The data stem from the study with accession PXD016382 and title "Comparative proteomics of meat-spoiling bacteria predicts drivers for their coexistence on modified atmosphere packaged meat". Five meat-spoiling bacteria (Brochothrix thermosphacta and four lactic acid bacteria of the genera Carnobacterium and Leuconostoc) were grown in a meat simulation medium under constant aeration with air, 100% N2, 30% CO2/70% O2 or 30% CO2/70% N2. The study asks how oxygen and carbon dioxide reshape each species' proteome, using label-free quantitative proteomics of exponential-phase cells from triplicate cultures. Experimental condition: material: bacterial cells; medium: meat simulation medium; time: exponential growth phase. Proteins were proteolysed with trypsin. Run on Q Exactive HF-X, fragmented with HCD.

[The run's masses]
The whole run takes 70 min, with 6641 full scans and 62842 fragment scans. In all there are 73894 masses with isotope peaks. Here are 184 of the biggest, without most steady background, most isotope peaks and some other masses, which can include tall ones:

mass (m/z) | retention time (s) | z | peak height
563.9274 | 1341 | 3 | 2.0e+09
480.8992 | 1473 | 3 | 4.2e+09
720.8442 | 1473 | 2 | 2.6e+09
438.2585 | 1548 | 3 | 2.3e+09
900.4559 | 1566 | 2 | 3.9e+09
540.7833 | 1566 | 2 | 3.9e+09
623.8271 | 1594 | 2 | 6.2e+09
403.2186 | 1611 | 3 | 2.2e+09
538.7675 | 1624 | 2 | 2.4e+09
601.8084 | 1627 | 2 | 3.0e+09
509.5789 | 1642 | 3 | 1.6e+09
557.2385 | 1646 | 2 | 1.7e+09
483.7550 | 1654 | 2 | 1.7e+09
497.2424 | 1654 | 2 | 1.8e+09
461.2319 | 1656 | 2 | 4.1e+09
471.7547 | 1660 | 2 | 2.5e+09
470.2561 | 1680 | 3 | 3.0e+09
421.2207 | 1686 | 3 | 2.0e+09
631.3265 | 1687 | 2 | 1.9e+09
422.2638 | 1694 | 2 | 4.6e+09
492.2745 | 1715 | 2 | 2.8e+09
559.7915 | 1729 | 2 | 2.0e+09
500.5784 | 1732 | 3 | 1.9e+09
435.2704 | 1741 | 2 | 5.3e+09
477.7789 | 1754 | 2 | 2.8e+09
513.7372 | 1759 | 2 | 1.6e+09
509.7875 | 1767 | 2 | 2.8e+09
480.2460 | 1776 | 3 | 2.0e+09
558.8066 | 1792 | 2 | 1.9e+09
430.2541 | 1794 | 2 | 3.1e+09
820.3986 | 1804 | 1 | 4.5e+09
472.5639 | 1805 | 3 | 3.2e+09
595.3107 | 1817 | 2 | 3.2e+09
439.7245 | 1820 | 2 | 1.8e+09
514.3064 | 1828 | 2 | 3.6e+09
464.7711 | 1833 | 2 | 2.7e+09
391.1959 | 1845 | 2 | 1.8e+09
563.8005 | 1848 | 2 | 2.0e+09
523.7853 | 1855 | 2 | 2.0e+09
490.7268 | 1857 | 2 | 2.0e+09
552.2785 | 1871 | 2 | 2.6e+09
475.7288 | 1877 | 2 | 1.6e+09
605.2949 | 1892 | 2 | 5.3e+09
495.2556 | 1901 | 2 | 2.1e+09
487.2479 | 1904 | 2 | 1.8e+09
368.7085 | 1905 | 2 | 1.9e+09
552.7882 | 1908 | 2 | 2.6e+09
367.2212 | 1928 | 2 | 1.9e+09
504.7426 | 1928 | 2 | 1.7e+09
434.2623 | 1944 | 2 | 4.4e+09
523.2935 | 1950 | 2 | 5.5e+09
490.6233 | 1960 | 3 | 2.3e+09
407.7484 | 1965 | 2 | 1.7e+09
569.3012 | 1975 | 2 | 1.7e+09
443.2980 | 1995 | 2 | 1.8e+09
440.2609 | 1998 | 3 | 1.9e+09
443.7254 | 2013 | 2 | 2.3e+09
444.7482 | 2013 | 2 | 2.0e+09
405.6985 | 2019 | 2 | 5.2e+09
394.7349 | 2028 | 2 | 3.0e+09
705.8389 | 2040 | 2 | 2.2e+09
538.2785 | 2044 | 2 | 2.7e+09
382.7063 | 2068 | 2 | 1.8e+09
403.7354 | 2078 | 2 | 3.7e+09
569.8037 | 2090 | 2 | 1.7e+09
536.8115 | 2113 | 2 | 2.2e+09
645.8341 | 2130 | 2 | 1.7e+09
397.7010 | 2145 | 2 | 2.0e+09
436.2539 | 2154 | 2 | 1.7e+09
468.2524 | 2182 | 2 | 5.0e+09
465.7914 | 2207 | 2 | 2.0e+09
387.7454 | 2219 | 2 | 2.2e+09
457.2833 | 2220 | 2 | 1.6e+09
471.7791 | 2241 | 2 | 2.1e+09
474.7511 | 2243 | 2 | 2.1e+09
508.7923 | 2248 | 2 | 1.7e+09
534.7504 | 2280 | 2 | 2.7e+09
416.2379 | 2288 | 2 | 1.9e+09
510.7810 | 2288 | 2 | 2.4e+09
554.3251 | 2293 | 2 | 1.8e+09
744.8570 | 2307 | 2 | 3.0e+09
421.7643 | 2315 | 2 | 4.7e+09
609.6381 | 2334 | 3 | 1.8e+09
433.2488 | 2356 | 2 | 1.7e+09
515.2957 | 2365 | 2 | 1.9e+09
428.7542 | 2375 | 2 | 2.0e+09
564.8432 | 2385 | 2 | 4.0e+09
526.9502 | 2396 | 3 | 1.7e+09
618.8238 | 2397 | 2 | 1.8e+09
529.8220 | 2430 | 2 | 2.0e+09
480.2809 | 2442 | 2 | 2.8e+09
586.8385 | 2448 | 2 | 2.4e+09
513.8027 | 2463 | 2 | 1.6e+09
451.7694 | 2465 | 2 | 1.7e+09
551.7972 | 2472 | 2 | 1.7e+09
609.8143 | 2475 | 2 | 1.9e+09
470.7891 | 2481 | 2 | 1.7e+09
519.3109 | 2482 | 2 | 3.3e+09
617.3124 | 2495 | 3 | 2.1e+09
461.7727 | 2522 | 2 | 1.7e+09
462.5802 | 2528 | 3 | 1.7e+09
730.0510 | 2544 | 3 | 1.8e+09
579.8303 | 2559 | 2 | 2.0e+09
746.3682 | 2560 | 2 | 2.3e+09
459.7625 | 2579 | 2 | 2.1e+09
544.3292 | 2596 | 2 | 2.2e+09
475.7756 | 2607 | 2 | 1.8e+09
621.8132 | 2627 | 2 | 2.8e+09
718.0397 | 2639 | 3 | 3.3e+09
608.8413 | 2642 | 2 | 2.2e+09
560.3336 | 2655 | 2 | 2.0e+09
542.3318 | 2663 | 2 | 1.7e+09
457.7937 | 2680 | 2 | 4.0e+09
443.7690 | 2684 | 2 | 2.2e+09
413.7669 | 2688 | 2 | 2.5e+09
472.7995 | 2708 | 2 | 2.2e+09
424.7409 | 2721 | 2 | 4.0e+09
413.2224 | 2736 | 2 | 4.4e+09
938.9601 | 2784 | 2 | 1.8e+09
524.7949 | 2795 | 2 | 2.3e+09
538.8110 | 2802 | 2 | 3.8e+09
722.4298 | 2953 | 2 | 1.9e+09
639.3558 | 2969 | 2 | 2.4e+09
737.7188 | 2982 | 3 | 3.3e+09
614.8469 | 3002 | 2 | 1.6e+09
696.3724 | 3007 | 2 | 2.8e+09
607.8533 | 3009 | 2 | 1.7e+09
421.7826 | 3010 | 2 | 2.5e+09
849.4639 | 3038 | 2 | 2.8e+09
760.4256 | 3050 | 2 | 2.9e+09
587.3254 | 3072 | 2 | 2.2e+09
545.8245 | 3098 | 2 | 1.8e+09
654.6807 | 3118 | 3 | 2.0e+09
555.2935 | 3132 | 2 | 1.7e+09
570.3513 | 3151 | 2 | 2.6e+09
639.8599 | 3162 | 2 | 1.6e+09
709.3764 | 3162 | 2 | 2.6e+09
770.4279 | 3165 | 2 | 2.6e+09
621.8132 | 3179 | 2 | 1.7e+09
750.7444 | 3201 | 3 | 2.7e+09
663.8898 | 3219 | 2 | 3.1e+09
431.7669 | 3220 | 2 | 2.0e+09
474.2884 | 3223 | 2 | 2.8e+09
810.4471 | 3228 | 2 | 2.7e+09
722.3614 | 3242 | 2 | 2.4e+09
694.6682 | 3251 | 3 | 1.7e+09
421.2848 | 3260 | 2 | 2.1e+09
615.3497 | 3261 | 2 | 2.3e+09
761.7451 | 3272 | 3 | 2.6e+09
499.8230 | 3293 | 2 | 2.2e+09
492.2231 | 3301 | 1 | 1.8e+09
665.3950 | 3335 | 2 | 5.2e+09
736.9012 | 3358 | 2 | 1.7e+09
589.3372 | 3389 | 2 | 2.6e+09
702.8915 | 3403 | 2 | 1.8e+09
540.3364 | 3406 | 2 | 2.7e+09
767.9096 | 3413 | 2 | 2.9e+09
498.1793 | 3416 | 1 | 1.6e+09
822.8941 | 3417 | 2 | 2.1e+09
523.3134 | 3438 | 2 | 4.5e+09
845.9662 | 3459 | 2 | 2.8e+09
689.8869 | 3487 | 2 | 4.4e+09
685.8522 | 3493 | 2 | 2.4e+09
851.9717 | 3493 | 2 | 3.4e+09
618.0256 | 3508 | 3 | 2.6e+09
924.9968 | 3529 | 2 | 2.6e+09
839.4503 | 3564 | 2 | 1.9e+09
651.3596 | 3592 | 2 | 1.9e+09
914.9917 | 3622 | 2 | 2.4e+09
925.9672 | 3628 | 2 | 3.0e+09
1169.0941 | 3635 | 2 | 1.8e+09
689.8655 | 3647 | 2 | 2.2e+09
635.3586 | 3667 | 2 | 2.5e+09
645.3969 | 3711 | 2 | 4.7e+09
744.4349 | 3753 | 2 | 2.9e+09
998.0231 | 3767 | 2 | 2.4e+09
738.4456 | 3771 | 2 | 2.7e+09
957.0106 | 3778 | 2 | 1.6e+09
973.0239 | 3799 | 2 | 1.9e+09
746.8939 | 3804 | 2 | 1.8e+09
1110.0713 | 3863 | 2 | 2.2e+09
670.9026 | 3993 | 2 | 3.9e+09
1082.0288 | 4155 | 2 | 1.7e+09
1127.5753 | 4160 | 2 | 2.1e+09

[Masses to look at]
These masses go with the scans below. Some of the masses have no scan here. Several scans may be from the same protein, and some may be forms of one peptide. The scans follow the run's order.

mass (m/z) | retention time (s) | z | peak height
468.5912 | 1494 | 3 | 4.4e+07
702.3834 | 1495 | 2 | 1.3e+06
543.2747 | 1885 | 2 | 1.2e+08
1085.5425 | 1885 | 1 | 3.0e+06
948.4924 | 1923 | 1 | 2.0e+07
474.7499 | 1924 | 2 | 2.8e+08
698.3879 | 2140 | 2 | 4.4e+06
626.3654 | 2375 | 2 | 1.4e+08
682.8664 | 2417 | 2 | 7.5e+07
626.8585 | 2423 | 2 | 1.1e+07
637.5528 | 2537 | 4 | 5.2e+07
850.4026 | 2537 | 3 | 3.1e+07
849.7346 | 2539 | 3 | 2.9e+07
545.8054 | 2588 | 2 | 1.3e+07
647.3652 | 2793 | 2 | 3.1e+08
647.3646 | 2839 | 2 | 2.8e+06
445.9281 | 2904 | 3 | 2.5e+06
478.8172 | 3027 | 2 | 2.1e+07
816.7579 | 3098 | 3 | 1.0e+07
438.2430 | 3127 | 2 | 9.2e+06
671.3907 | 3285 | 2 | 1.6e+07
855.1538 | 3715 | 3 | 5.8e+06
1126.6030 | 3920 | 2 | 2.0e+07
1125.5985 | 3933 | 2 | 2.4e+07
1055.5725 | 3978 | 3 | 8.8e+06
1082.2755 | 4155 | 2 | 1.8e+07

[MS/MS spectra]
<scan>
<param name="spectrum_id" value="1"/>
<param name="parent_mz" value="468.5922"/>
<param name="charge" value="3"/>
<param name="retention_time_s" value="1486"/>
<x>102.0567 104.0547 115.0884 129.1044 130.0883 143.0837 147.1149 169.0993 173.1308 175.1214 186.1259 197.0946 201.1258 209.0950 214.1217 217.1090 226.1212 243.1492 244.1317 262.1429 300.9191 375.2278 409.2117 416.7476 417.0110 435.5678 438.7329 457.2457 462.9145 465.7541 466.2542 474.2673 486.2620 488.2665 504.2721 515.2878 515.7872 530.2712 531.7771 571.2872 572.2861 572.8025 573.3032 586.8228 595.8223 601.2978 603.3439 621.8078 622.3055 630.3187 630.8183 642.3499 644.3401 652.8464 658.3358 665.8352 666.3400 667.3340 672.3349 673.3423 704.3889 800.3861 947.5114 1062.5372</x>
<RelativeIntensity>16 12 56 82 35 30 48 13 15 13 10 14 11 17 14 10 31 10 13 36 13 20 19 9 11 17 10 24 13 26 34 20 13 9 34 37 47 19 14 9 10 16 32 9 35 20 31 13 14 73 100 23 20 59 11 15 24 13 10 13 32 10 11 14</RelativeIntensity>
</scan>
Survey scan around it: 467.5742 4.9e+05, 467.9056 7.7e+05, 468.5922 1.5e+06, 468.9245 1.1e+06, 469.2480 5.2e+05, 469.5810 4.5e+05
Possible peptides:
- VNKDDKTVELDK [99%]
Fragment assignments:
- y1, 147.11
- y2, 262.14
- y3, 375.23
- y4, 504.27
- y5, 603.34
- y6, 704.39
- y7++, 416.75
- y8, 947.51
- y8++, 474.27
- y9, 1062.54
- y9++, 531.78
- y10++, 595.82
- y11++, 652.85
- y11+++, 435.57
- b2, 214.12
- b4, 457.25
- y1-H2O, 129.10
- y1-NH3, 130.09
- y2-H2O, 244.13
- y4-H2O, 486.26
- y8-NH3++, 465.75
- y10-H2O++, 586.82
- y11-NH3++, 644.34
- b2-NH3, 197.09
- a2, 186.13
- prec-NH3+++, 462.91
- immonium E, 102.06

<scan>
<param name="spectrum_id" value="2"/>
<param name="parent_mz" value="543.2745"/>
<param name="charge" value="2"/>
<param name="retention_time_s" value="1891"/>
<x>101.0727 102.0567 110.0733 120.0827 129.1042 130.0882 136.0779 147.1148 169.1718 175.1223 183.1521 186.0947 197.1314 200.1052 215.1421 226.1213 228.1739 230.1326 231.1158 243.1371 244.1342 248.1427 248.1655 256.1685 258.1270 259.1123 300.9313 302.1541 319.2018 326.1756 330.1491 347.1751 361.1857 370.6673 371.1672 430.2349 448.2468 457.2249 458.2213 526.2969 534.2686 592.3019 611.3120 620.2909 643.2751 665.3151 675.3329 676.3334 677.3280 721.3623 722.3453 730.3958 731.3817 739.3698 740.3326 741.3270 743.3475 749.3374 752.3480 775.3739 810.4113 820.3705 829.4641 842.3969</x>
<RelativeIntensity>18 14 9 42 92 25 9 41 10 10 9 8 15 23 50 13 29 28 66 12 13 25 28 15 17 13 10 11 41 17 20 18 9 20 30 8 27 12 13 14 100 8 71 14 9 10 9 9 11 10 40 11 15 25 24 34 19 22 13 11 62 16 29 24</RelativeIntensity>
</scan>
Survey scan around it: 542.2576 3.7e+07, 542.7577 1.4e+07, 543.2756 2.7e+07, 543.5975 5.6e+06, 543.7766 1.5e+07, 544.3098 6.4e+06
Possible peptides:
- QFAQYEATK [99%]
Fragment assignments:
- y1, 147.11
- y2, 248.17
- y3, 319.20
- y4, 448.25
- y5, 611.31
- y6, 739.37
- y7, 810.41
- b3, 347.18
- y1-H2O, 129.10
- y1-NH3, 130.09
- y4-H2O, 430.23
- y6-H2O, 721.36
- y6-NH3, 722.35
- y6-H2O++, 361.19
- b2-H2O, 258.13
- b2-NH3, 259.11
- b3-NH3, 330.15
- b4-H2O, 457.22
- b5-H2O, 620.29
- b6-H2O, 749.34
- b7-H2O, 820.37
- a1, 101.07
- a2, 248.14
- prec-H2O++, 534.27
- int(AQ), 200.11
- immonium E, 102.06
- immonium F, 120.08
- immonium Y, 136.08

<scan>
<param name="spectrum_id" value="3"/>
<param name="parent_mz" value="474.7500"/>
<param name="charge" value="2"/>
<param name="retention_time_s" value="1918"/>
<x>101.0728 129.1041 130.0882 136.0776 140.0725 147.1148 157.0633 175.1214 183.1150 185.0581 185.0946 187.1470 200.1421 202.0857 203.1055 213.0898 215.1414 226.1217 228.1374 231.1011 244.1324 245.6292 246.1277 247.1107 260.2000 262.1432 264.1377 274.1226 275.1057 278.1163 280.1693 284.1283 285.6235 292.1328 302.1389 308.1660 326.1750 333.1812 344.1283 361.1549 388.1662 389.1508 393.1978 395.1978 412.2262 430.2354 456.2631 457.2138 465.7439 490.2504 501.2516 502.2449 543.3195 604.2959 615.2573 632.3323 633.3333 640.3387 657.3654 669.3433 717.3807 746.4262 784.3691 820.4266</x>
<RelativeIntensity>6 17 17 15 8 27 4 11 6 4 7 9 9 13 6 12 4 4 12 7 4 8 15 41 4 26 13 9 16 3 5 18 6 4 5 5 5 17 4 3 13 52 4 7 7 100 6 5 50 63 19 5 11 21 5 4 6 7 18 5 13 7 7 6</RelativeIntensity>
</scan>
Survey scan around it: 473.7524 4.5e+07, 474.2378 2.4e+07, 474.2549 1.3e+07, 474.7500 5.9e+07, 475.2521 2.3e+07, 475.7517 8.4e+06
Possible peptides:
- QYNLPADK [99%]
Fragment assignments:
- y1, 147.11
- y2, 262.14
- y3, 333.18
- y4, 430.24
- y5, 543.32
- y6, 657.37
- y7, 820.43
- b2, 292.13
- y1-H2O, 129.10
- y1-NH3, 130.09
- y2-H2O, 244.13
- y4-H2O, 412.23
- y6-NH3, 640.34
- b2-H2O, 274.12
- b2-NH3, 275.11
- b3-H2O, 388.17
- b3-NH3, 389.15
- b4-H2O, 501.25
- b6-H2O, 669.34
- b7-H2O, 784.37
- a1, 101.07
- a2, 264.14
- prec-H2O++, 465.74
- int(NL-CO), 200.14
- int(NL), 228.14
- int(YN), 278.12
- int(PAD), 284.13
- immonium Y, 136.08

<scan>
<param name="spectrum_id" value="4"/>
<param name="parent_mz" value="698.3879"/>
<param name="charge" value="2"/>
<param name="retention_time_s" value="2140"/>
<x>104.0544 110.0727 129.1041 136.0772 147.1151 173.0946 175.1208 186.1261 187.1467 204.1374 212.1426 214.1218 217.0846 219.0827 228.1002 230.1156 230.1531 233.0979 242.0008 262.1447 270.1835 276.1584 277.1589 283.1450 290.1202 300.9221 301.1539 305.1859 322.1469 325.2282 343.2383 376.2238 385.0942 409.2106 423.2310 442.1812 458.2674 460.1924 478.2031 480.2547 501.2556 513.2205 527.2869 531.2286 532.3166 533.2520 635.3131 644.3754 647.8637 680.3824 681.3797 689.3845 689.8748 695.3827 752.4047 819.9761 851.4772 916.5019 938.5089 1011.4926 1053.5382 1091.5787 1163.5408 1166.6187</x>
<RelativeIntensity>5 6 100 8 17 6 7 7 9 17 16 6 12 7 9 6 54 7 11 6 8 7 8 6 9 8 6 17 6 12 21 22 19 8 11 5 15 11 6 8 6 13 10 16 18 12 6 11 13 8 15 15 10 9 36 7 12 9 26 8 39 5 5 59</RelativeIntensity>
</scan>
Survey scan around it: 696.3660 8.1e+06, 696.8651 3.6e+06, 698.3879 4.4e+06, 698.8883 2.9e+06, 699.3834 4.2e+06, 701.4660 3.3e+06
Possible peptides:
- TKLDSVGYGVATGK [99%]
Fragment assignments:
- y1, 147.12
- y2, 204.14
- y3, 305.19
- y4, 376.22
- y6, 532.32
- y7, 695.38
- y8, 752.40
- y9, 851.48
- y10, 938.51
- y11, 1053.54
- y12, 1166.62
- y13++, 647.86
- b2, 230.15
- b3, 343.24
- b4, 458.27
- b6, 644.38
- b11, 1091.58
- y1-H2O, 129.10
- y2-H2O, 186.13
- b2-H2O, 212.14
- b3-H2O, 325.23
- b5-H2O, 527.29
- prec-H2O++, 689.38
- prec-NH3++, 689.87
- int(AT), 173.09
- int(ATG), 230.12
- immonium Y, 136.08

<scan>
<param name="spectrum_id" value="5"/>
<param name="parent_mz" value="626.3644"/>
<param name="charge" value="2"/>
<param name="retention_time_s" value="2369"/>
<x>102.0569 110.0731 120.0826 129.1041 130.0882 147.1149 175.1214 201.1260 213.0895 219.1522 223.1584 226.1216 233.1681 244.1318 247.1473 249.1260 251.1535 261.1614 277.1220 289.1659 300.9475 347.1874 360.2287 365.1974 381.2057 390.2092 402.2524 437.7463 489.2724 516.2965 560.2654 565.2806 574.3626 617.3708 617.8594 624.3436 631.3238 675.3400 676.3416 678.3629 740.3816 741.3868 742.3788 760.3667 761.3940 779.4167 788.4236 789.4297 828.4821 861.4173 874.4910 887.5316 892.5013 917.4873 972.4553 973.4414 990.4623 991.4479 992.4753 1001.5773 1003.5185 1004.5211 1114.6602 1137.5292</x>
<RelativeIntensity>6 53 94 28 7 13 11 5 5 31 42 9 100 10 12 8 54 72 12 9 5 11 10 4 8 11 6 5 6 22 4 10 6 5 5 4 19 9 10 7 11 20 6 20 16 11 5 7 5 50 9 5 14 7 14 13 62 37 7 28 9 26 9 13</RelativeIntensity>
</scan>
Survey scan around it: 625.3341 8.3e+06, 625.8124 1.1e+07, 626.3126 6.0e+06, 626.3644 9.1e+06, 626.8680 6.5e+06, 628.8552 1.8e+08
Possible peptides:
- HLNAEITLVNK [99%]
Fragment assignments:
- y1, 147.11
- y2, 261.16
- y3, 360.23
- y5, 574.36
- y8, 887.53
- y9, 1001.58
- y10, 1114.66
- b2, 251.15
- b3, 365.20
- b5, 565.28
- b6, 678.36
- b7, 779.42
- b7++, 390.21
- b8, 892.50
- y1-H2O, 129.10
- y1-NH3, 130.09
- y2-NH3, 244.13
- b3-H2O, 347.19
- b7-H2O++, 381.21
- b8-H2O, 874.49
- b8-H2O++, 437.75
- a2, 223.16
- immonium E, 102.06
- immonium H, 110.07
Probably mixed in: LFETEDNLNR, charge 2, m/z 625.81; its peaks: y1 175.12, y2 289.17, y3 402.25, y4 516.30, y5 631.32, y6 760.37, y7 861.42, y8 990.46, y9 1137.53

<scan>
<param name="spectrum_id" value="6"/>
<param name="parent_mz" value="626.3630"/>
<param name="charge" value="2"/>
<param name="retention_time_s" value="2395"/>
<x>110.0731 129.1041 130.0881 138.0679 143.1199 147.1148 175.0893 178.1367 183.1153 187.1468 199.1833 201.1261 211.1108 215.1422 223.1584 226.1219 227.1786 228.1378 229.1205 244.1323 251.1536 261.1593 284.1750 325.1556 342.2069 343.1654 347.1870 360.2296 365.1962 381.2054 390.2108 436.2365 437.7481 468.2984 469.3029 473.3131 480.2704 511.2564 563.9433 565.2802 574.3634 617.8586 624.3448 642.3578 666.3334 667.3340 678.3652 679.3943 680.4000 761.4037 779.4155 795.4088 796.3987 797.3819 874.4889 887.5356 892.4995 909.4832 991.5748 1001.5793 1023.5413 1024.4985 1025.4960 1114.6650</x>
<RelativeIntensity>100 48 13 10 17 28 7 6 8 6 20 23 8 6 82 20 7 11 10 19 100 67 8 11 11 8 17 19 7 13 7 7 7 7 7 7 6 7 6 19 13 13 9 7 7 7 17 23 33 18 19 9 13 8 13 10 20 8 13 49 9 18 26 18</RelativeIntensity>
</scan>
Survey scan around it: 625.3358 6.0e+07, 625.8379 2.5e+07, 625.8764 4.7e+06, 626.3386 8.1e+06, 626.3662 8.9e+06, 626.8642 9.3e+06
The same precursor as scan 5 and at about the same time. Recurring here: that scan's b8, y1, y2, y3, y5, y8, y9 and y10.
Possible peptides:
- HLNAEITLVNK [99%]
Fragment assignments:
- y1, 147.11
- y2, 261.16
- y3, 360.23
- y4, 473.31
- y5, 574.36
- y8, 887.54
- y9, 1001.58
- y10, 1114.67
- b2, 251.15
- b3, 365.20
- b4, 436.24
- b5, 565.28
- b6, 678.37
- b7, 779.42
- b7++, 390.21
- b8, 892.50
- b9, 991.57
- y1-H2O, 129.10
- y1-NH3, 130.09
- y2-NH3, 244.13
- b3-H2O, 347.19
- b7-H2O, 761.40
- b7-H2O++, 381.21
- b8-H2O, 874.49
- b8-H2O++, 437.75
- a2, 223.16
- int(IT-CO), 187.15
- int(IT), 215.14
- int(LN), 228.14
- immonium H, 110.07

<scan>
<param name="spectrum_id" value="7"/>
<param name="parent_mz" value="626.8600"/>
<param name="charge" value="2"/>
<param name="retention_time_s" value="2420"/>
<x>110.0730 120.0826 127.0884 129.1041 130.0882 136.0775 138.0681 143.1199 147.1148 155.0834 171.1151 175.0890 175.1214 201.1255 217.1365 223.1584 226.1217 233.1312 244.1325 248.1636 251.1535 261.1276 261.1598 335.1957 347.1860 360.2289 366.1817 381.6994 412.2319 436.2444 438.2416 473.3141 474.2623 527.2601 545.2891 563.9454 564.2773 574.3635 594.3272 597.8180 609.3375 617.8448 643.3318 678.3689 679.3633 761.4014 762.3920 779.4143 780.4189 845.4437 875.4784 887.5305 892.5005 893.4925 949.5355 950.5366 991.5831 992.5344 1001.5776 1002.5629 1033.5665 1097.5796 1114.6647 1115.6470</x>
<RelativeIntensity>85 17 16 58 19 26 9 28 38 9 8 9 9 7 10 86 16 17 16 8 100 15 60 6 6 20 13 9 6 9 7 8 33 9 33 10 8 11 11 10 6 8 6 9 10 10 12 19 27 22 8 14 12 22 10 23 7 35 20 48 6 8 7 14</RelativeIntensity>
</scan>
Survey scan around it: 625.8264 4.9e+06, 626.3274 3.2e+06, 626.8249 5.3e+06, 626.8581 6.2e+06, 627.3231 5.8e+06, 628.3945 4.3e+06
Possible peptides:
- HLNAEITLVNK picked at isotope +1 [80%]
- HLN[+0.9840]AEITLVNK [10%]
Fragment assignments for the first candidate:
- y1, 147.11
- y2, 261.16
- y3, 360.23
- y4, 473.31
- y5, 574.36
- y8, 887.53
- y9, 1001.58
- y10, 1114.66
- b2, 251.15
- b6, 678.37
- b7, 779.41
- b8, 892.50
- y1-H2O, 129.10
- y1-NH3, 130.09
- y2-NH3, 244.13
- b3-H2O, 347.19
- b7-H2O, 761.40
- b7-NH3, 762.39
- b7-NH3++, 381.70
- b8-NH3, 875.48
- b8-NH3++, 438.24
- a2, 223.16
- immonium H, 110.07
- b7 isotope, 780.42

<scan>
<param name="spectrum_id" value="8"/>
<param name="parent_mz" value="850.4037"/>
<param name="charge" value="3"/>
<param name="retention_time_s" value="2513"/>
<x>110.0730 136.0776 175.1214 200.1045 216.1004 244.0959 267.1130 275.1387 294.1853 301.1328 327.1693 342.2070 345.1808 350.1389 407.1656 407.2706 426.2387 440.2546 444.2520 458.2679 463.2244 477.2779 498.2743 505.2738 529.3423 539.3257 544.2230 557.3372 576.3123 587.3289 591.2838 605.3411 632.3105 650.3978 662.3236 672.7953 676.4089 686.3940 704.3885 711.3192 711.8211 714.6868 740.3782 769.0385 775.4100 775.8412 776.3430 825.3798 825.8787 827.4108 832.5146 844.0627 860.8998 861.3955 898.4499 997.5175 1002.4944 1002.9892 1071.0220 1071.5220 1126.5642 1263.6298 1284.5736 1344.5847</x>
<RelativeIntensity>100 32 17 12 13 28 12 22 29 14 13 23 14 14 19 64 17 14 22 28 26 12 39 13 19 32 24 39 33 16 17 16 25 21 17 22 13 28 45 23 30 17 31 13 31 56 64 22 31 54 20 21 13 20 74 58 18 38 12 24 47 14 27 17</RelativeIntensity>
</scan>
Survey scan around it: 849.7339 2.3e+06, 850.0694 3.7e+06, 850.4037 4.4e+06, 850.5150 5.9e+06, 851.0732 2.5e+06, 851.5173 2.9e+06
Possible peptides:
- NEYHYEATYLHEVASGANPPER picked at isotope +2 [99%]
Fragment assignments:
- y1, 175.12
- y4, 498.27
- y7, 740.38
- y8, 827.41
- y9, 898.45
- y10, 997.52
- y11, 1126.56
- y12, 1263.63
- y12++, 632.31
- y18++, 1002.49
- y19++, 1071.02
- b2, 244.10
- b3, 407.17
- b4, 544.22
- b10, 1284.57
- b11++, 711.32
- b12++, 775.84
- b13++, 825.38
- b14++, 860.90
- a2, 216.10
- prec-NH3+++, 844.06
- int(HE), 267.11
- int(YH), 301.13
- immonium H, 110.07
- immonium Y, 136.08
- b11++ isotope, 711.82
- b12++ isotope, 776.34
- b13++ isotope, 825.88
- b14++ isotope, 861.40
- y18++ isotope, 1002.99
- y19++ isotope, 1071.52

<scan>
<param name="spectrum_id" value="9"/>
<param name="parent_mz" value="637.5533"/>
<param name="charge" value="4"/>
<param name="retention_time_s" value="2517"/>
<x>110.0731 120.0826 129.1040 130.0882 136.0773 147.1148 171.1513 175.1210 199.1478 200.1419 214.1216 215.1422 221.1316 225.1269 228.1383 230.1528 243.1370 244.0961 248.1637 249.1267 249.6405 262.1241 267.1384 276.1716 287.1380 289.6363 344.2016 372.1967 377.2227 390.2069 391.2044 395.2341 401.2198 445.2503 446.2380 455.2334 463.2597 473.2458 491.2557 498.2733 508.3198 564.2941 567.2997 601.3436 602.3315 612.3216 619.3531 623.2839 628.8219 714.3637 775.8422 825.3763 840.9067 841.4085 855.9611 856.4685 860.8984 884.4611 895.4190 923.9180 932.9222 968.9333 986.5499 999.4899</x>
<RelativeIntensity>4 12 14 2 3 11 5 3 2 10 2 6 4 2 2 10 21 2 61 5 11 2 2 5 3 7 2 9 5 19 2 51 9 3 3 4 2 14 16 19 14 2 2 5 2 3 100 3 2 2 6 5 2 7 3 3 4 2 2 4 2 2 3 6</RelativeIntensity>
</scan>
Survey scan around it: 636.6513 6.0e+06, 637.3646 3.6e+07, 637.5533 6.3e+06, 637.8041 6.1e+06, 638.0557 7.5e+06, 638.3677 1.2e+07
Possible peptides:
- NEYHYEATYLHEVASGANPPER [90%]
Fragment assignments:
- y1, 175.12
- y3, 401.22
- y4, 498.27
- y4++, 249.64
- y5, 612.32
- b2, 244.10
- b12++, 775.84
- b13++, 825.38
- b14++, 860.90
- b16++, 932.92
- y2-NH3, 287.14
- b16-H2O++, 923.92
- immonium H, 110.07
- immonium Y, 136.08

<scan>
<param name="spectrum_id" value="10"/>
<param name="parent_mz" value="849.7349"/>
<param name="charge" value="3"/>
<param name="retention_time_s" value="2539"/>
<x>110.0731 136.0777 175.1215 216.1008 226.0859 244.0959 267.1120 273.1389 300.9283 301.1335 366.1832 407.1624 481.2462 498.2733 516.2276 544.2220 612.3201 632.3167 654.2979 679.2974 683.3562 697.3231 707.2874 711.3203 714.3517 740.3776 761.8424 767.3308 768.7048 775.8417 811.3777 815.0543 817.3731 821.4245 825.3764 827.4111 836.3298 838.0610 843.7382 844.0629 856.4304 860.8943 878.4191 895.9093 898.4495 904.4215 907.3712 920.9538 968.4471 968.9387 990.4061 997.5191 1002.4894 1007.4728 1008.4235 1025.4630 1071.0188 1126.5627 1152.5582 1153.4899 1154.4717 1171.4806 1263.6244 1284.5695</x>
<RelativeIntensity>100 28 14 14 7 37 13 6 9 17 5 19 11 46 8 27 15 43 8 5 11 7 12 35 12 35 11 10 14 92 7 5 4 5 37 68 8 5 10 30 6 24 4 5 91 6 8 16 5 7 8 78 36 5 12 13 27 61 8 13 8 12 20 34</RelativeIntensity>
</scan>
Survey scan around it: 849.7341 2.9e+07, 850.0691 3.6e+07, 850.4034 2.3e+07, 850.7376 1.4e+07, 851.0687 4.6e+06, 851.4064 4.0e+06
Same neutral mass as scan 9, in a different charge state and at about the same time. The peaks in common include scan 9's b2, b12++, b13++, b14++, y1, y4 and y5.
Possible peptides:
- NEYHYEATYLHEVASGANPPER [99%]
Fragment assignments:
- y1, 175.12
- y4, 498.27
- y5, 612.32
- y6, 683.36
- y7, 740.38
- y8, 827.41
- y9, 898.45
- y10, 997.52
- y11, 1126.56
- y12, 1263.62
- y12++, 632.32
- y16++, 856.43
- y17++, 920.95
- y18++, 1002.49
- y19++, 1071.02
- y19+++, 714.35
- y20++, 1152.56
- y20+++, 768.70
- b2, 244.10
- b3, 407.16
- b4, 544.22
- b5, 707.29
- b6, 836.33
- b7, 907.37
- b8, 1008.42
- b9, 1171.48
- b10, 1284.57
- b11++, 711.32
- b12++, 775.84
- b13++, 825.38
- b14++, 860.89
- b17++, 968.45
- b18++, 1025.46
- y4-NH3, 481.25
- b2-H2O, 226.09
- b8-H2O, 990.41
- b12-NH3++, 767.33
- a2, 216.10
- a4, 516.23
- prec-H2O+++, 843.74
- prec-NH3+++, 844.06
- int(HE), 267.11
- int(YH-CO), 273.14
- int(YH), 301.13
- int(HEV), 366.18
- immonium H, 110.07
- immonium Y, 136.08

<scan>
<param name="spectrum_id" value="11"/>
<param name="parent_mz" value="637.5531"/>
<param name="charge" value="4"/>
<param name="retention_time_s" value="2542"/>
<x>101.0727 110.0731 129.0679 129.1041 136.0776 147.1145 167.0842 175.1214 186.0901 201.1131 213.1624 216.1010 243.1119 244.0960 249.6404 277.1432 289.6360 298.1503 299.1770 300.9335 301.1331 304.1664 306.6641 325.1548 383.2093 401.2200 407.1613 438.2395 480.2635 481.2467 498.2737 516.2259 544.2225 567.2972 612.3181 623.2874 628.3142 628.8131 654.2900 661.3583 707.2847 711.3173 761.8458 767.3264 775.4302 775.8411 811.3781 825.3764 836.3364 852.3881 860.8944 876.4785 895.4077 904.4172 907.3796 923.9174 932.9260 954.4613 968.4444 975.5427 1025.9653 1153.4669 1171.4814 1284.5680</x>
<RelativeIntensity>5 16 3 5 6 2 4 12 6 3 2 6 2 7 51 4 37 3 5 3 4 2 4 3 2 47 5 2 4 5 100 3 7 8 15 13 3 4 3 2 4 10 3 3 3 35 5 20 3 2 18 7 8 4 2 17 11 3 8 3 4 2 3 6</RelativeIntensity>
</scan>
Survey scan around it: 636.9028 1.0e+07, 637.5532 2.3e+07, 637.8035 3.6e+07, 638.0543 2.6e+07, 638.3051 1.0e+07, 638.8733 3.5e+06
The same neutral mass as scan 10, at another charge and at about the same time. Recurring here: that scan's b11++, b12++, b13++, b14++, b17++, y1, y4 and y5.
Possible peptides:
- NEYHYEATYLHEVASGANPPER [99%]
Fragment assignments:
- y1, 175.12
- y2, 304.17
- y3, 401.22
- y3++, 201.11
- y4, 498.27
- y4++, 249.64
- y5, 612.32
- y5++, 306.66
- b2, 244.10
- b3, 407.16
- b4, 544.22
- b5, 707.28
- b6, 836.34
- b9, 1171.48
- b10, 1284.57
- b11++, 711.32
- b12++, 775.84
- b13++, 825.38
- b14++, 860.89
- b15++, 904.42
- b16++, 932.93
- b17++, 968.44
- y3-H2O, 383.21
- y4-H2O, 480.26
- y4-NH3, 481.25
- y5-NH3++, 298.15
- b9-H2O, 1153.47
- b12-NH3++, 767.33
- b14-NH3++, 852.39
- b15-H2O++, 895.41
- b16-H2O++, 923.92
- a2, 216.10
- a4, 516.23
- int(GA-CO), 101.07
- int(GA), 129.07
- int(AN), 186.09
- int(GAN), 243.11
- int(YH), 301.13
- immonium H, 110.07
- immonium Y, 136.08

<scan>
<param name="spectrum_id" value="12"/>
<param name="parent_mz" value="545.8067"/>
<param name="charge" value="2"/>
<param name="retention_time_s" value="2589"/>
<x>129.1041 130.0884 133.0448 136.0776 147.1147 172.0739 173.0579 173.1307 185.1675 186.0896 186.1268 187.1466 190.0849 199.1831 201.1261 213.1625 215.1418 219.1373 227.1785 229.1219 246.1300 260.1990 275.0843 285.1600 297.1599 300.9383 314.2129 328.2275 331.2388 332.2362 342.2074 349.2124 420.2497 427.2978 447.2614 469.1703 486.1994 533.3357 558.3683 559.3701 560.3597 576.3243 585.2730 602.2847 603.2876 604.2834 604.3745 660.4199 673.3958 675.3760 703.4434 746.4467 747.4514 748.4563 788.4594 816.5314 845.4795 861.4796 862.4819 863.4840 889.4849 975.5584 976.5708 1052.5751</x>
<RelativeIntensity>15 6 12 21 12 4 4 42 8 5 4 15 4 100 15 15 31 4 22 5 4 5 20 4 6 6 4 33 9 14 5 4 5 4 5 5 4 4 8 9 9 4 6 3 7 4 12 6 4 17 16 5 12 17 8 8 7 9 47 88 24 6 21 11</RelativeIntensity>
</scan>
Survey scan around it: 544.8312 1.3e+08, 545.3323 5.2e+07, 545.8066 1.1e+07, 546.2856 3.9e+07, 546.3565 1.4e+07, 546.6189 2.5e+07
Possible peptides:
- GGC[+57.0215]LVALATTK [90%]
Fragment assignments:
- y1, 147.11
- y3, 349.21
- y4, 420.25
- y5, 533.34
- y6, 604.37
- y7, 703.44
- y8, 816.53
- y9, 976.57
- b3, 275.08
- y1-H2O, 129.10
- y1-NH3, 130.09
- immonium C(cam), 133.04
Probably mixed in: IIDSTGGLALK, charge 2, m/z 544.33; its peaks: b2 227.18, y2 260.20, y3 331.24, b3 342.21, y6 558.37, y8 746.45, y9 861.48

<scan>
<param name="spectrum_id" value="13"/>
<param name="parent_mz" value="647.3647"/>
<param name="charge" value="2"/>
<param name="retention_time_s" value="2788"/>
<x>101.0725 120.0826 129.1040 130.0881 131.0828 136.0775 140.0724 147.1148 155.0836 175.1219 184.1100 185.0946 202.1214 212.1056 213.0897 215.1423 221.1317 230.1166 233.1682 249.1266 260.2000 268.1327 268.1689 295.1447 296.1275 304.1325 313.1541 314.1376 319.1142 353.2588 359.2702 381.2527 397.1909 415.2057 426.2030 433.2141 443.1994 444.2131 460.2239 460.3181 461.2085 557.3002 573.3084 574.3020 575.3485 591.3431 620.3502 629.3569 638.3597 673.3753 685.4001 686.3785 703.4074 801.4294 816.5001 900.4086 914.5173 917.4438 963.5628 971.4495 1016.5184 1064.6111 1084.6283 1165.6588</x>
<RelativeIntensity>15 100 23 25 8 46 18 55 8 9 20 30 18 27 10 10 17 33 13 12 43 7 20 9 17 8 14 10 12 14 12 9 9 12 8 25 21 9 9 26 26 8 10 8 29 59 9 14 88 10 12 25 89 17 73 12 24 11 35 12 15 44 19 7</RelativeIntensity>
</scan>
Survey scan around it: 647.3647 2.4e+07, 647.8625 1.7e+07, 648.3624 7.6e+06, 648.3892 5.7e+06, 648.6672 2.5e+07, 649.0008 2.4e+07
Possible peptides:
- QTTFIQDTVIK [99%]
Fragment assignments:
- y1, 147.11
- y2, 260.20
- y3, 359.27
- y4, 460.32
- y5, 575.35
- y6, 703.41
- y7, 816.50
- y8, 963.56
- y9, 1064.61
- y10, 1165.66
- b2, 230.12
- y1-H2O, 129.10
- y1-NH3, 130.09
- y6-H2O, 685.40
- y6-NH3, 686.38
- b2-H2O, 212.11
- b2-NH3, 213.09
- b3-H2O, 313.15
- b3-NH3, 314.14
- b4-H2O, 460.22
- b4-NH3, 461.21
- b5-H2O, 573.31
- b8-H2O, 917.44
- b9-H2O, 1016.52
- a1, 101.07
- a2, 202.12
- prec-H2O++, 638.36
- int(TF-CO), 221.13
- int(TF), 249.13
- int(QDTV), 444.21
- immonium F, 120.08
Probably mixed in: LPGIIQQQIER, charge 2, m/z 647.89; its peaks: y1 175.12, b3 268.17, b4 381.25, y5 673.38, y6 801.43, y7 914.52, y9 1084.63

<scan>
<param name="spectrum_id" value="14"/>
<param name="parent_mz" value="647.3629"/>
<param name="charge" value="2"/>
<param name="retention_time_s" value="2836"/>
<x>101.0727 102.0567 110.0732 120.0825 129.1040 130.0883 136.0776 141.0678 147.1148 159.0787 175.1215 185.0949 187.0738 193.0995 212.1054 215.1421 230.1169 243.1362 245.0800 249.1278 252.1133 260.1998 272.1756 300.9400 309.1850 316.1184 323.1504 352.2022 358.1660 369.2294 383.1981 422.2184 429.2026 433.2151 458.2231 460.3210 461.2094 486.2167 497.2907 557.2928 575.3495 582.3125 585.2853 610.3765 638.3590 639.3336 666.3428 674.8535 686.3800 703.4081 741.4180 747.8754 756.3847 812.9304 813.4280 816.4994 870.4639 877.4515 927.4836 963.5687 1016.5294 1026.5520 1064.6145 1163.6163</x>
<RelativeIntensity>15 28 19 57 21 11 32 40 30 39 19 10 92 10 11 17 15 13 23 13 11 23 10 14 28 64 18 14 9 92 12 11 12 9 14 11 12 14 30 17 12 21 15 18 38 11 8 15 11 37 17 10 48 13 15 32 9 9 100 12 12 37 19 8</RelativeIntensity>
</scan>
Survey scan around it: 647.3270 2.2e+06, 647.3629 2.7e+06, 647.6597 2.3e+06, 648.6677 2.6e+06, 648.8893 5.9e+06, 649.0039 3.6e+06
Same precursor as scan 13. Recurring here: scan 13's y1, y2, y4, y5, y6, y7, y8 and y9.
Possible peptides:
- QTTFIQDTVIK [99%]
Fragment assignments:
- y1, 147.11
- y2, 260.20
- y4, 460.32
- y5, 575.35
- y6, 703.41
- y7, 816.50
- y8, 963.57
- y9, 1064.61
- b2, 230.12
- y1-H2O, 129.10
- y1-NH3, 130.09
- y6-NH3, 686.38
- b2-H2O, 212.11
- b4-NH3, 461.21
- b9-H2O, 1016.53
- a1, 101.07
- prec-H2O++, 638.36
- immonium F, 120.08
Probably mixed in: ADELYANHVGEMLQPPR, charge 3, m/z 647.33; its peaks: y1 175.12, b2 187.07, y2 272.18, b3 316.12, y3 369.23, b4 429.20, y4 497.29, y5 610.38, y6 741.42, y7 870.46, y8 927.48, y9 1026.55, y10 1163.62

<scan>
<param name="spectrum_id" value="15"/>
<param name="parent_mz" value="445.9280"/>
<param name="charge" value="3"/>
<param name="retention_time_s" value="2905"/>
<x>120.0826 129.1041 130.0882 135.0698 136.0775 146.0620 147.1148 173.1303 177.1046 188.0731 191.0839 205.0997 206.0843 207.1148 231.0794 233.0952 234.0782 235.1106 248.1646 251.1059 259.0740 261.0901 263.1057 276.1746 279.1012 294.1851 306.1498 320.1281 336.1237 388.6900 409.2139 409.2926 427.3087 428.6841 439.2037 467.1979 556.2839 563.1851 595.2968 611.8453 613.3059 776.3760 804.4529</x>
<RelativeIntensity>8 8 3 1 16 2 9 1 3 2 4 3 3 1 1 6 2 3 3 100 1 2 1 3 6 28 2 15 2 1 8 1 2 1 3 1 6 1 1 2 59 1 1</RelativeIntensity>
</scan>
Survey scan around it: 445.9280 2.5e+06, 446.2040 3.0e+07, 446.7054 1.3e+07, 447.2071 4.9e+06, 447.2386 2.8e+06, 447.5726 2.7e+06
Possible peptides:
- ISFAIKDVVDTK [90%]
Fragment assignments:
- y1, 147.11
- y2, 248.16
- y7, 804.45
- y11++, 611.85
- y1-NH3, 130.09
- a2, 173.13
- immonium F, 120.08

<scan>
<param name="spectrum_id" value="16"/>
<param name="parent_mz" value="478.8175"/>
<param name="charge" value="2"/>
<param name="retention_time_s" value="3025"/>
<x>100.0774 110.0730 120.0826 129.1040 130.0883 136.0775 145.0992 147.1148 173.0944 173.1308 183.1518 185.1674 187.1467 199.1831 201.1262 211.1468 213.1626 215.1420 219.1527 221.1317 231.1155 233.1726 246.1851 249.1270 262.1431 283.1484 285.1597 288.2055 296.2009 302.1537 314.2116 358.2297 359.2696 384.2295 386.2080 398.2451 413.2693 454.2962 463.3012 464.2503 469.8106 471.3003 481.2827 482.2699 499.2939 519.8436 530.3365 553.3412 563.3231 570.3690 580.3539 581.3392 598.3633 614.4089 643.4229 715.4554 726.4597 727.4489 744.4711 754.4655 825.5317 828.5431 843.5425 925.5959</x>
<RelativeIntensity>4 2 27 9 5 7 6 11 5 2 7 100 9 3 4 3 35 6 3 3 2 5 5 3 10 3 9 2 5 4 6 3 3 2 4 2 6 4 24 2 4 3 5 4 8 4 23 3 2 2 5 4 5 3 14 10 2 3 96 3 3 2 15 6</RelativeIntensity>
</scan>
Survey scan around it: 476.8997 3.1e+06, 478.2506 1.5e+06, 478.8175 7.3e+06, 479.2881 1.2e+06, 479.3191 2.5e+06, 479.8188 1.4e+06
Possible peptides:
- IVTLGNLVK [99%]
Fragment assignments:
- y1, 147.11
- y2, 246.19
- y3, 359.27
- y5, 530.34
- y6, 643.42
- y7, 744.47
- y8, 843.54
- b2, 213.16
- b3, 314.21
- b6, 598.36
- y1-H2O, 129.10
- y1-NH3, 130.09
- y7-H2O, 726.46
- y7-NH3, 727.45
- y8-H2O, 825.53
- y8-H2O++, 413.27
- b3-H2O, 296.20
- b6-H2O, 580.35
- b6-NH3, 581.34
- a2, 185.17
- a6, 570.37
- prec-H2O++, 469.81
- int(VT-CO), 173.13
- int(TL-CO), 187.15
- int(VT), 201.13
- int(TL), 215.14
- int(LGN), 285.16
- int(GNLV), 384.23
- int(TLGN), 386.21
- int(LGNL), 398.25

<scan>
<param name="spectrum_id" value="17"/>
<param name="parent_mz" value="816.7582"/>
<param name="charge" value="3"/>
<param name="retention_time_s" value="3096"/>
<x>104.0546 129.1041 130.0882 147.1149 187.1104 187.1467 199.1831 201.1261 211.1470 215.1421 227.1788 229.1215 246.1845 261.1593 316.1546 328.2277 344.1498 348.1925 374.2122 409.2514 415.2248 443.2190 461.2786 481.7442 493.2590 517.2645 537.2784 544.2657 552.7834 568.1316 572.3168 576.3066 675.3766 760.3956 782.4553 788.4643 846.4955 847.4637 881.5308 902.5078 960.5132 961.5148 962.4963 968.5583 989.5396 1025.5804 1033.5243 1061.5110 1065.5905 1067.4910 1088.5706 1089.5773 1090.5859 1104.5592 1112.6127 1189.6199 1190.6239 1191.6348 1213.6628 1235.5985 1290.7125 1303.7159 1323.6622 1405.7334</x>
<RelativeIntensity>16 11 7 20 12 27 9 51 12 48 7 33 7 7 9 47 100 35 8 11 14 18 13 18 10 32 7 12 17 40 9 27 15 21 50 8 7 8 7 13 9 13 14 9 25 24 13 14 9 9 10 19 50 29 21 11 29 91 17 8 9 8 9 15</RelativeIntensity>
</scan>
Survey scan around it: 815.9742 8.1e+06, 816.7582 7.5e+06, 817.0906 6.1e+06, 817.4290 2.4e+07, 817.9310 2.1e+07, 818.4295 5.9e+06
Possible peptides:
- IAHGNPSGLDAAMTSGSVPLYYVK [99%]
Fragment assignments:
- y1, 147.11
- y2, 246.18
- y3, 409.25
- y4, 572.32
- y6, 782.46
- y7, 881.53
- y8, 968.56
- y9, 1025.58
- y10, 1112.61
- y11, 1213.66
- b5, 493.26
- b10++, 481.74
- b11, 1033.52
- b11++, 517.26
- b12, 1104.56
- b12++, 552.78
- b13, 1235.60
- y1-H2O, 129.10
- y1-NH3, 130.09
- b9-H2O++, 415.22
- b12-NH3++, 544.27
- int(PLY), 374.21
- int(PLYY), 537.28
- immonium M, 104.05
Probably mixed in: DIDVTTSNLVDISNK, charge 2, m/z 817.43; its peaks: b2 229.12, y2 261.16, b3 344.15, y3 348.19, b4 443.22, y4 461.28, y5 576.31, y6 675.38, y7 788.46, y8 902.51, y9 989.54, y10 1090.59, y11 1191.63, y12 1290.71, y13 1405.73

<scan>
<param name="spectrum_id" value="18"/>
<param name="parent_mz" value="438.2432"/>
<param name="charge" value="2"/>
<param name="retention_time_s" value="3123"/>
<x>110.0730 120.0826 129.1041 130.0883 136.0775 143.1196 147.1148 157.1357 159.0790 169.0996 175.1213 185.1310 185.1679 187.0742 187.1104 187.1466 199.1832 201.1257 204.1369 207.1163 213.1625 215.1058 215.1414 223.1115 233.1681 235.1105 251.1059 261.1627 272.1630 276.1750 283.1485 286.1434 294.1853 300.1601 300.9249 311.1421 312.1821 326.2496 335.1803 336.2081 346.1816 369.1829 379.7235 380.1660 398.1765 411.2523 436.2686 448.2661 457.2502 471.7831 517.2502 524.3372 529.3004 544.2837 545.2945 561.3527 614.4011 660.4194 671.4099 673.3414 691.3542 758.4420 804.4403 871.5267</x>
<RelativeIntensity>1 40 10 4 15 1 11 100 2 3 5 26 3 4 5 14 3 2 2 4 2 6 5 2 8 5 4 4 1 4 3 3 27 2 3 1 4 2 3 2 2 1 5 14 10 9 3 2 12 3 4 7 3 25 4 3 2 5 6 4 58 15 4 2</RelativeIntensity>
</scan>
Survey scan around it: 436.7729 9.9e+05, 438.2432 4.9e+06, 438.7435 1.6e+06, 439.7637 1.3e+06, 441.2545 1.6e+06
Possible peptides:
- ALFSYFK [99%]
Fragment assignments:
- y1, 147.11
- y2, 294.19
- y3, 457.25
- y4, 544.28
- y5, 691.35
- y5++, 346.18
- y6, 804.44
- b2, 185.13
- y1-H2O, 129.10
- y1-NH3, 130.09
- y2-H2O, 276.18
- y5-H2O, 673.34
- a2, 157.14
- int(FS-CO), 207.12
- int(SY-CO), 223.11
- int(LF-CO), 233.17
- int(FS), 235.11
- int(SY), 251.11
- int(LF), 261.16
- int(YF-CO), 283.15
- int(YF), 311.14
- int(FSY-H2O), 380.17
- int(FSY), 398.18
- immonium F, 120.08
- immonium Y, 136.08

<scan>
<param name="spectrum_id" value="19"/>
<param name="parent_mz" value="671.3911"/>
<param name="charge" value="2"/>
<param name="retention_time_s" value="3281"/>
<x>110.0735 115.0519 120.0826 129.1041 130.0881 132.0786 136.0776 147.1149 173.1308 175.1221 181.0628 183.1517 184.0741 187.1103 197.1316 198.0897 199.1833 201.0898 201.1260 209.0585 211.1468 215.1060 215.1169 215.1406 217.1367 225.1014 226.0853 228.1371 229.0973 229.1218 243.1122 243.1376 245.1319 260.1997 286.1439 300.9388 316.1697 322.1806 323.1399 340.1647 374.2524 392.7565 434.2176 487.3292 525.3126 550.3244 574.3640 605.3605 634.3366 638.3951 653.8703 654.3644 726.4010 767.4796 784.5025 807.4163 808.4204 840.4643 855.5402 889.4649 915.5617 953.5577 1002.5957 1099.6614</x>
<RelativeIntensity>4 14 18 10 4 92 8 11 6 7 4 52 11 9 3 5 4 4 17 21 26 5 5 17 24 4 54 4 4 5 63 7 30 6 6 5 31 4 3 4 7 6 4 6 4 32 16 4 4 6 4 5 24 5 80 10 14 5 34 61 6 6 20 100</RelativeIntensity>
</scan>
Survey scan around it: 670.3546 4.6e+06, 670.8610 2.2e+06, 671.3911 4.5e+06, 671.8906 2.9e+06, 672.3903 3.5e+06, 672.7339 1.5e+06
Possible peptides:
- NQPFAPISLNLK [99%]
Fragment assignments:
- y1, 147.11
- y2, 260.20
- y4, 487.33
- y5, 574.36
- y7, 784.50
- y7++, 392.76
- y8, 855.54
- y9, 1002.60
- y10, 1099.66
- b2, 243.11
- b3, 340.16
- y1-H2O, 129.10
- y1-NH3, 130.09
- y7-NH3, 767.48
- y11-H2O++, 605.36
- b2-H2O, 225.10
- b2-NH3, 226.09
- b3-NH3, 323.14
- a2, 215.12
- int(IS-CO), 173.13
- int(PI-CO), 183.15
- int(IS), 201.13
- int(PI), 211.15
- int(PF-CO), 217.14
- int(LN), 228.14
- int(PF), 245.13
- int(PFA), 316.17
- int(PISLN), 525.31
- int(PISLNL), 638.40
- immonium F, 120.08

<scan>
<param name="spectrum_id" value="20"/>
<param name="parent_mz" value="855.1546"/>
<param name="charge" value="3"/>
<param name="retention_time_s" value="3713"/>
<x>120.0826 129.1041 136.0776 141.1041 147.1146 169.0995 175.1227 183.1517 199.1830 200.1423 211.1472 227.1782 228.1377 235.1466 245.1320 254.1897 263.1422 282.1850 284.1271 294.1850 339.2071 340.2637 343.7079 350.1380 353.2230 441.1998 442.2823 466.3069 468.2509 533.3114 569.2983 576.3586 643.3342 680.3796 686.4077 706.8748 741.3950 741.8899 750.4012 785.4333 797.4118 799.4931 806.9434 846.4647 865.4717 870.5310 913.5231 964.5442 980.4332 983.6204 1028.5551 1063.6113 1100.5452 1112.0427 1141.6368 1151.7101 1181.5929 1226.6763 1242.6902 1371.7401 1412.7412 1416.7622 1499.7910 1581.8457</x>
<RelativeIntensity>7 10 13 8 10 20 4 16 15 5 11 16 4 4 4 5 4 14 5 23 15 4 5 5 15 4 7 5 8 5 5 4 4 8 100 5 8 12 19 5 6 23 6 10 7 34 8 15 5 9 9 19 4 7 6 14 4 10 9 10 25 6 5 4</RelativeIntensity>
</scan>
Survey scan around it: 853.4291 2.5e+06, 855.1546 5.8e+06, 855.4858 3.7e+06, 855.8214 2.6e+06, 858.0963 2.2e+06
Possible peptides:
- IILMGEHAVVYGEPAIALPFPAVR [99%]
Fragment assignments:
- y1, 175.12
- y4, 442.28
- y6, 686.41
- y6++, 343.71
- y7, 799.49
- y8, 870.53
- y9, 983.62
- y11, 1151.71
- y11++, 576.36
- b2, 227.18
- b3, 340.26
- b8, 865.47
- b9, 964.54
- b10, 1063.61
- b11, 1226.68
- b13, 1412.74
- b13++, 706.87
- a2, 199.18
- int(PA-CO), 141.10
- int(PA), 169.10
- int(LP-CO), 183.15
- int(LP), 211.15
- int(VY-CO), 235.15
- int(PF), 245.13
- int(VY), 263.14
- int(PAI), 282.19
- int(GEP), 284.13
- int(YGE), 350.14
- int(PAIA), 353.22
- int(PAIAL), 466.31
- immonium F, 120.08
- immonium Y, 136.08

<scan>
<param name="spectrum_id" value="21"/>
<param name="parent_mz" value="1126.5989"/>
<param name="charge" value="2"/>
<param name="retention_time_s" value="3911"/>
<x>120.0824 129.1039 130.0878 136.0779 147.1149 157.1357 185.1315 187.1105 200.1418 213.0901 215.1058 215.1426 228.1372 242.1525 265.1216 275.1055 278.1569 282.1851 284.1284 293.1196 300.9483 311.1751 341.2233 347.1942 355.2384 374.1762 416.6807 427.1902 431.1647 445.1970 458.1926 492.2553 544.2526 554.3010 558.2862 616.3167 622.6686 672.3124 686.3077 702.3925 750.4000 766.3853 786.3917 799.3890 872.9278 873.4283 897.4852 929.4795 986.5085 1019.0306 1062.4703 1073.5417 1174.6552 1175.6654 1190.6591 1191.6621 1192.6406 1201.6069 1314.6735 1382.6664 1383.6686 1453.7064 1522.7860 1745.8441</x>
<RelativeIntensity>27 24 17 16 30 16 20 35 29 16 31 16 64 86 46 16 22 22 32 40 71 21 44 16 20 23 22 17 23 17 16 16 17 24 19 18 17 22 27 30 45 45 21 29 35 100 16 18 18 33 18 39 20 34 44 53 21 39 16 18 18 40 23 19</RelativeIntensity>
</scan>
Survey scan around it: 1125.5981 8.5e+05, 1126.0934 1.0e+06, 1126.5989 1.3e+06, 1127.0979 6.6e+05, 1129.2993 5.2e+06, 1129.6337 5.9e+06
Possible peptides:
- IQLTC[+57.0215]IEAMPTLLPM[+15.9949]FVEK picked at isotope +2 [80%]
- something unlisted [20%]
Fragment assignments:
- y1, 147.11
- y6, 766.39
- y10, 1190.66
- b2, 242.15
- b3, 355.24
- b5, 616.32
- b8, 929.48
- y1-H2O, 129.10
- y1-NH3, 130.09
- y6-CH4SO, 702.39
- immonium F, 120.08
- y10 isotope, 1191.66

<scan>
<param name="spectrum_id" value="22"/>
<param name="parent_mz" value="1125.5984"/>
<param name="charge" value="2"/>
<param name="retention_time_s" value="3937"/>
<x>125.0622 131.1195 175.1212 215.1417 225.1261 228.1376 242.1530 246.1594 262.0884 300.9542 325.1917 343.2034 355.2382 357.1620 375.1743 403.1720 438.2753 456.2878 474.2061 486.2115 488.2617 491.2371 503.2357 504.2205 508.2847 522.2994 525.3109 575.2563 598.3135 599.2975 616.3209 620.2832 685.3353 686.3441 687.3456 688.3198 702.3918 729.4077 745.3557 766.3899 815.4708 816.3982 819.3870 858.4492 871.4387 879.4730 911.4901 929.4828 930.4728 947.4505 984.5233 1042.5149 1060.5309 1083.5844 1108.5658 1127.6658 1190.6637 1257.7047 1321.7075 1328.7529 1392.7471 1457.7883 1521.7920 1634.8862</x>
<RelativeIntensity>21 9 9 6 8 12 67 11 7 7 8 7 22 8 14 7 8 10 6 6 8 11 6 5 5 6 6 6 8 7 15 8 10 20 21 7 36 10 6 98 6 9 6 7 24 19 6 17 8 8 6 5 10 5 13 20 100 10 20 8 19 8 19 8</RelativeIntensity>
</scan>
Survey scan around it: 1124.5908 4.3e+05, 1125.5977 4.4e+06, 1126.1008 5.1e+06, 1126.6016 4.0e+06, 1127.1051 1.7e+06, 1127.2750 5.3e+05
Possible peptides:
- IQLTC[+57.0215]IEAMPTLLPM[+15.9949]FVEK [99%]
Fragment assignments:
- y4, 522.30
- y6, 766.39
- y7, 879.47
- y10, 1190.66
- y11, 1321.71
- y12, 1392.75
- y13, 1521.79
- y14, 1634.89
- b2, 242.15
- b3, 355.24
- b4, 456.29
- b5, 616.32
- b6, 729.41
- b7, 858.45
- b8, 929.48
- b9, 1060.53
- y6-CH4SO, 702.39
- y11-CH4SO, 1257.70
- y12-CH4SO, 1328.75
- y13-CH4SO, 1457.79
- b2-NH3, 225.13
- b4-H2O, 438.28
- b5-H2O, 598.31
- b5-NH3, 599.30
- b9-H2O, 1042.51
- int(LT), 215.14
- int(TC[+57.0215]), 262.09
- int(QLT-H2O), 325.19
- int(QLT), 343.20
- int(LTC[+57.0215]-H2O), 357.16
- int(LTC[+57.0215]), 375.17
- int(C[+57.0215]IE), 403.17
- int(C[+57.0215]IEA), 474.21
- int(LTC[+57.0215]I), 488.26
- int(PM[+15.9949]FV), 491.24
- int(QLTC[+57.0215]), 503.24
- int(TC[+57.0215]IE), 504.22
- int(PM[+15.9949]FVE), 620.28

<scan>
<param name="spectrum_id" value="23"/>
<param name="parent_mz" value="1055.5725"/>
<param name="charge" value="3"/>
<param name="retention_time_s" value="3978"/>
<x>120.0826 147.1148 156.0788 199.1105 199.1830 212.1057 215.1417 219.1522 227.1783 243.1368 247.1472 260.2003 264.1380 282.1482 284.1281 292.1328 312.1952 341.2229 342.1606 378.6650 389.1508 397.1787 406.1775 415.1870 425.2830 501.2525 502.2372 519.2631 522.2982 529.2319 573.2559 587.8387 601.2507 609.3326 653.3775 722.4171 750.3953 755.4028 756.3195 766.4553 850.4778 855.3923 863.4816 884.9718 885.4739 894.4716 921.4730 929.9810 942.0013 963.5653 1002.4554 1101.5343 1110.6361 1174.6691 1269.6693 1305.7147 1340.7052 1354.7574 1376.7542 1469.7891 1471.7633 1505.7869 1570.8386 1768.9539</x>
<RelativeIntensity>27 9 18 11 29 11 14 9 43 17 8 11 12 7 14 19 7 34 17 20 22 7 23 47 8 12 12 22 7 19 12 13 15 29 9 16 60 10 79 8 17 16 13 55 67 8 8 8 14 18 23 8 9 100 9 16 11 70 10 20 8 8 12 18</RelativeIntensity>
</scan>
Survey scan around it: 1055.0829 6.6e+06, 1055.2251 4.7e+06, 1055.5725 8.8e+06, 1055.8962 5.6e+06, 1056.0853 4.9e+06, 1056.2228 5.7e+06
Possible peptides:
- QYNLPADKIQLTC[+57.0215]IEAMPTLLPMFVEK picked at isotope +1 [90%]
Fragment assignments:
- y1, 147.11
- y4, 522.30
- y6, 750.40
- y7, 863.48
- y10, 1174.67
- y10++, 587.84
- y11, 1305.71
- y12, 1376.75
- y13, 1505.79
- b2, 292.13
- b3, 406.18
- b4, 519.26
- b15++, 894.47
- b16++, 929.98
- b3-NH3, 389.15
- b4-H2O, 501.25
- b4-NH3, 502.24
- b16-NH3++, 921.47
- a2, 264.14
- int(PAD), 284.13
- int(PTL), 312.20
- int(PTLL), 425.28
- int(PTLLPM), 653.38
- immonium F, 120.08

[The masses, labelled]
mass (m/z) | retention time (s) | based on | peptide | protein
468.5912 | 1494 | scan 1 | VNKDDKTVELDK | NAD(P)/FAD-dependent oxidoreductase (A0AAW9K4A7)
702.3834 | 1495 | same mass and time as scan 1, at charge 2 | VNKDDKTVELDK | NAD(P)/FAD-dependent oxidoreductase (A0AAW9K4A7)
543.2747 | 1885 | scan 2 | QFAQYEATK | NAD(P)/FAD-dependent oxidoreductase (A0AAW9K4A7)
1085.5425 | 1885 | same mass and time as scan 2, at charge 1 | QFAQYEATK | NAD(P)/FAD-dependent oxidoreductase (A0AAW9K4A7)
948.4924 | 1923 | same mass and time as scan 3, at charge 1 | QYNLPADK | NAD(P)/FAD-dependent oxidoreductase (A0AAW9K4A7)
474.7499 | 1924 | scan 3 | QYNLPADK | NAD(P)/FAD-dependent oxidoreductase (A0AAW9K4A7)
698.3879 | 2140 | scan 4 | TKLDSVGYGVATGK | mvk
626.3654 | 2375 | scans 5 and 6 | HLNAEITLVNK | NAD(P)/FAD-dependent oxidoreductase (A0AAW9K4A7)
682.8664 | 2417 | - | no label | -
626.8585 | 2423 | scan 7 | HLNAEITLVNK picked at isotope +1 (uncertain) | NAD(P)/FAD-dependent oxidoreductase (A0AAW9K4A7)
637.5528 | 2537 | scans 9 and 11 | NEYHYEATYLHEVASGANPPER | NAD(P)/FAD-dependent oxidoreductase (A0AAW9K4A7)
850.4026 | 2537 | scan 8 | NEYHYEATYLHEVASGANPPER picked at isotope +2 | NAD(P)/FAD-dependent oxidoreductase (A0AAW9K4A7)
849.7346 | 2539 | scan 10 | NEYHYEATYLHEVASGANPPER | NAD(P)/FAD-dependent oxidoreductase (A0AAW9K4A7)
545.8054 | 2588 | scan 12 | GGC[+57.0215]LVALATTK | mvk
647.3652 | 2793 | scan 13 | QTTFIQDTVIK | NAD(P)/FAD-dependent oxidoreductase (A0AAW9K4A7)
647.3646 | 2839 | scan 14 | QTTFIQDTVIK | NAD(P)/FAD-dependent oxidoreductase (A0AAW9K4A7)
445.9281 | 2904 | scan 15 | ISFAIKDVVDTK | NAD(P)/FAD-dependent oxidoreductase (A0AAW9K4A7)
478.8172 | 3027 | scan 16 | IVTLGNLVK | mvk
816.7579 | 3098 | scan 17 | IAHGNPSGLDAAMTSGSVPLYYVK | mvk
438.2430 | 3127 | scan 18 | ALFSYFK | mvk
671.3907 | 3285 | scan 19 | NQPFAPISLNLK | mvk
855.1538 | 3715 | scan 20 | IILMGEHAVVYGEPAIALPFPAVR | mvk
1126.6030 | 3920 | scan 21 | IQLTC[+57.0215]IEAMPTLLPM[+15.9949]FVEK picked at isotope +2 (uncertain) | NAD(P)/FAD-dependent oxidoreductase (A0AAW9K4A7), if the peptide is right
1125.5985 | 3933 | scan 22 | IQLTC[+57.0215]IEAMPTLLPM[+15.9949]FVEK | NAD(P)/FAD-dependent oxidoreductase (A0AAW9K4A7)
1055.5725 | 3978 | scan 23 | QYNLPADKIQLTC[+57.0215]IEAMPTLLPMFVEK picked at isotope +1 | NAD(P)/FAD-dependent oxidoreductase (A0AAW9K4A7)
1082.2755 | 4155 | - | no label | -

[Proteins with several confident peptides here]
- Scans 1, 2, 3, 5, 6, 7, 8, 9, 10, 11, 13, 14, 15, 22 and 23: 9 peptides of NAD(P)/FAD-dependent oxidoreductase (RAK27_00695, A0AAW9K4A7). These scans cover residues 26-93, 141-149 and 182-208 of its 401 residues. Scan 21 may belong here too.
- Scans 4, 12, 16, 17, 18, 19 and 20: 7 peptides of Mevalonate kinase (mvk, A0AAW9K5N4). These scans cover residues 2-39, 118-124, 142-177, 213-221 and 279-289 of its 315 residues.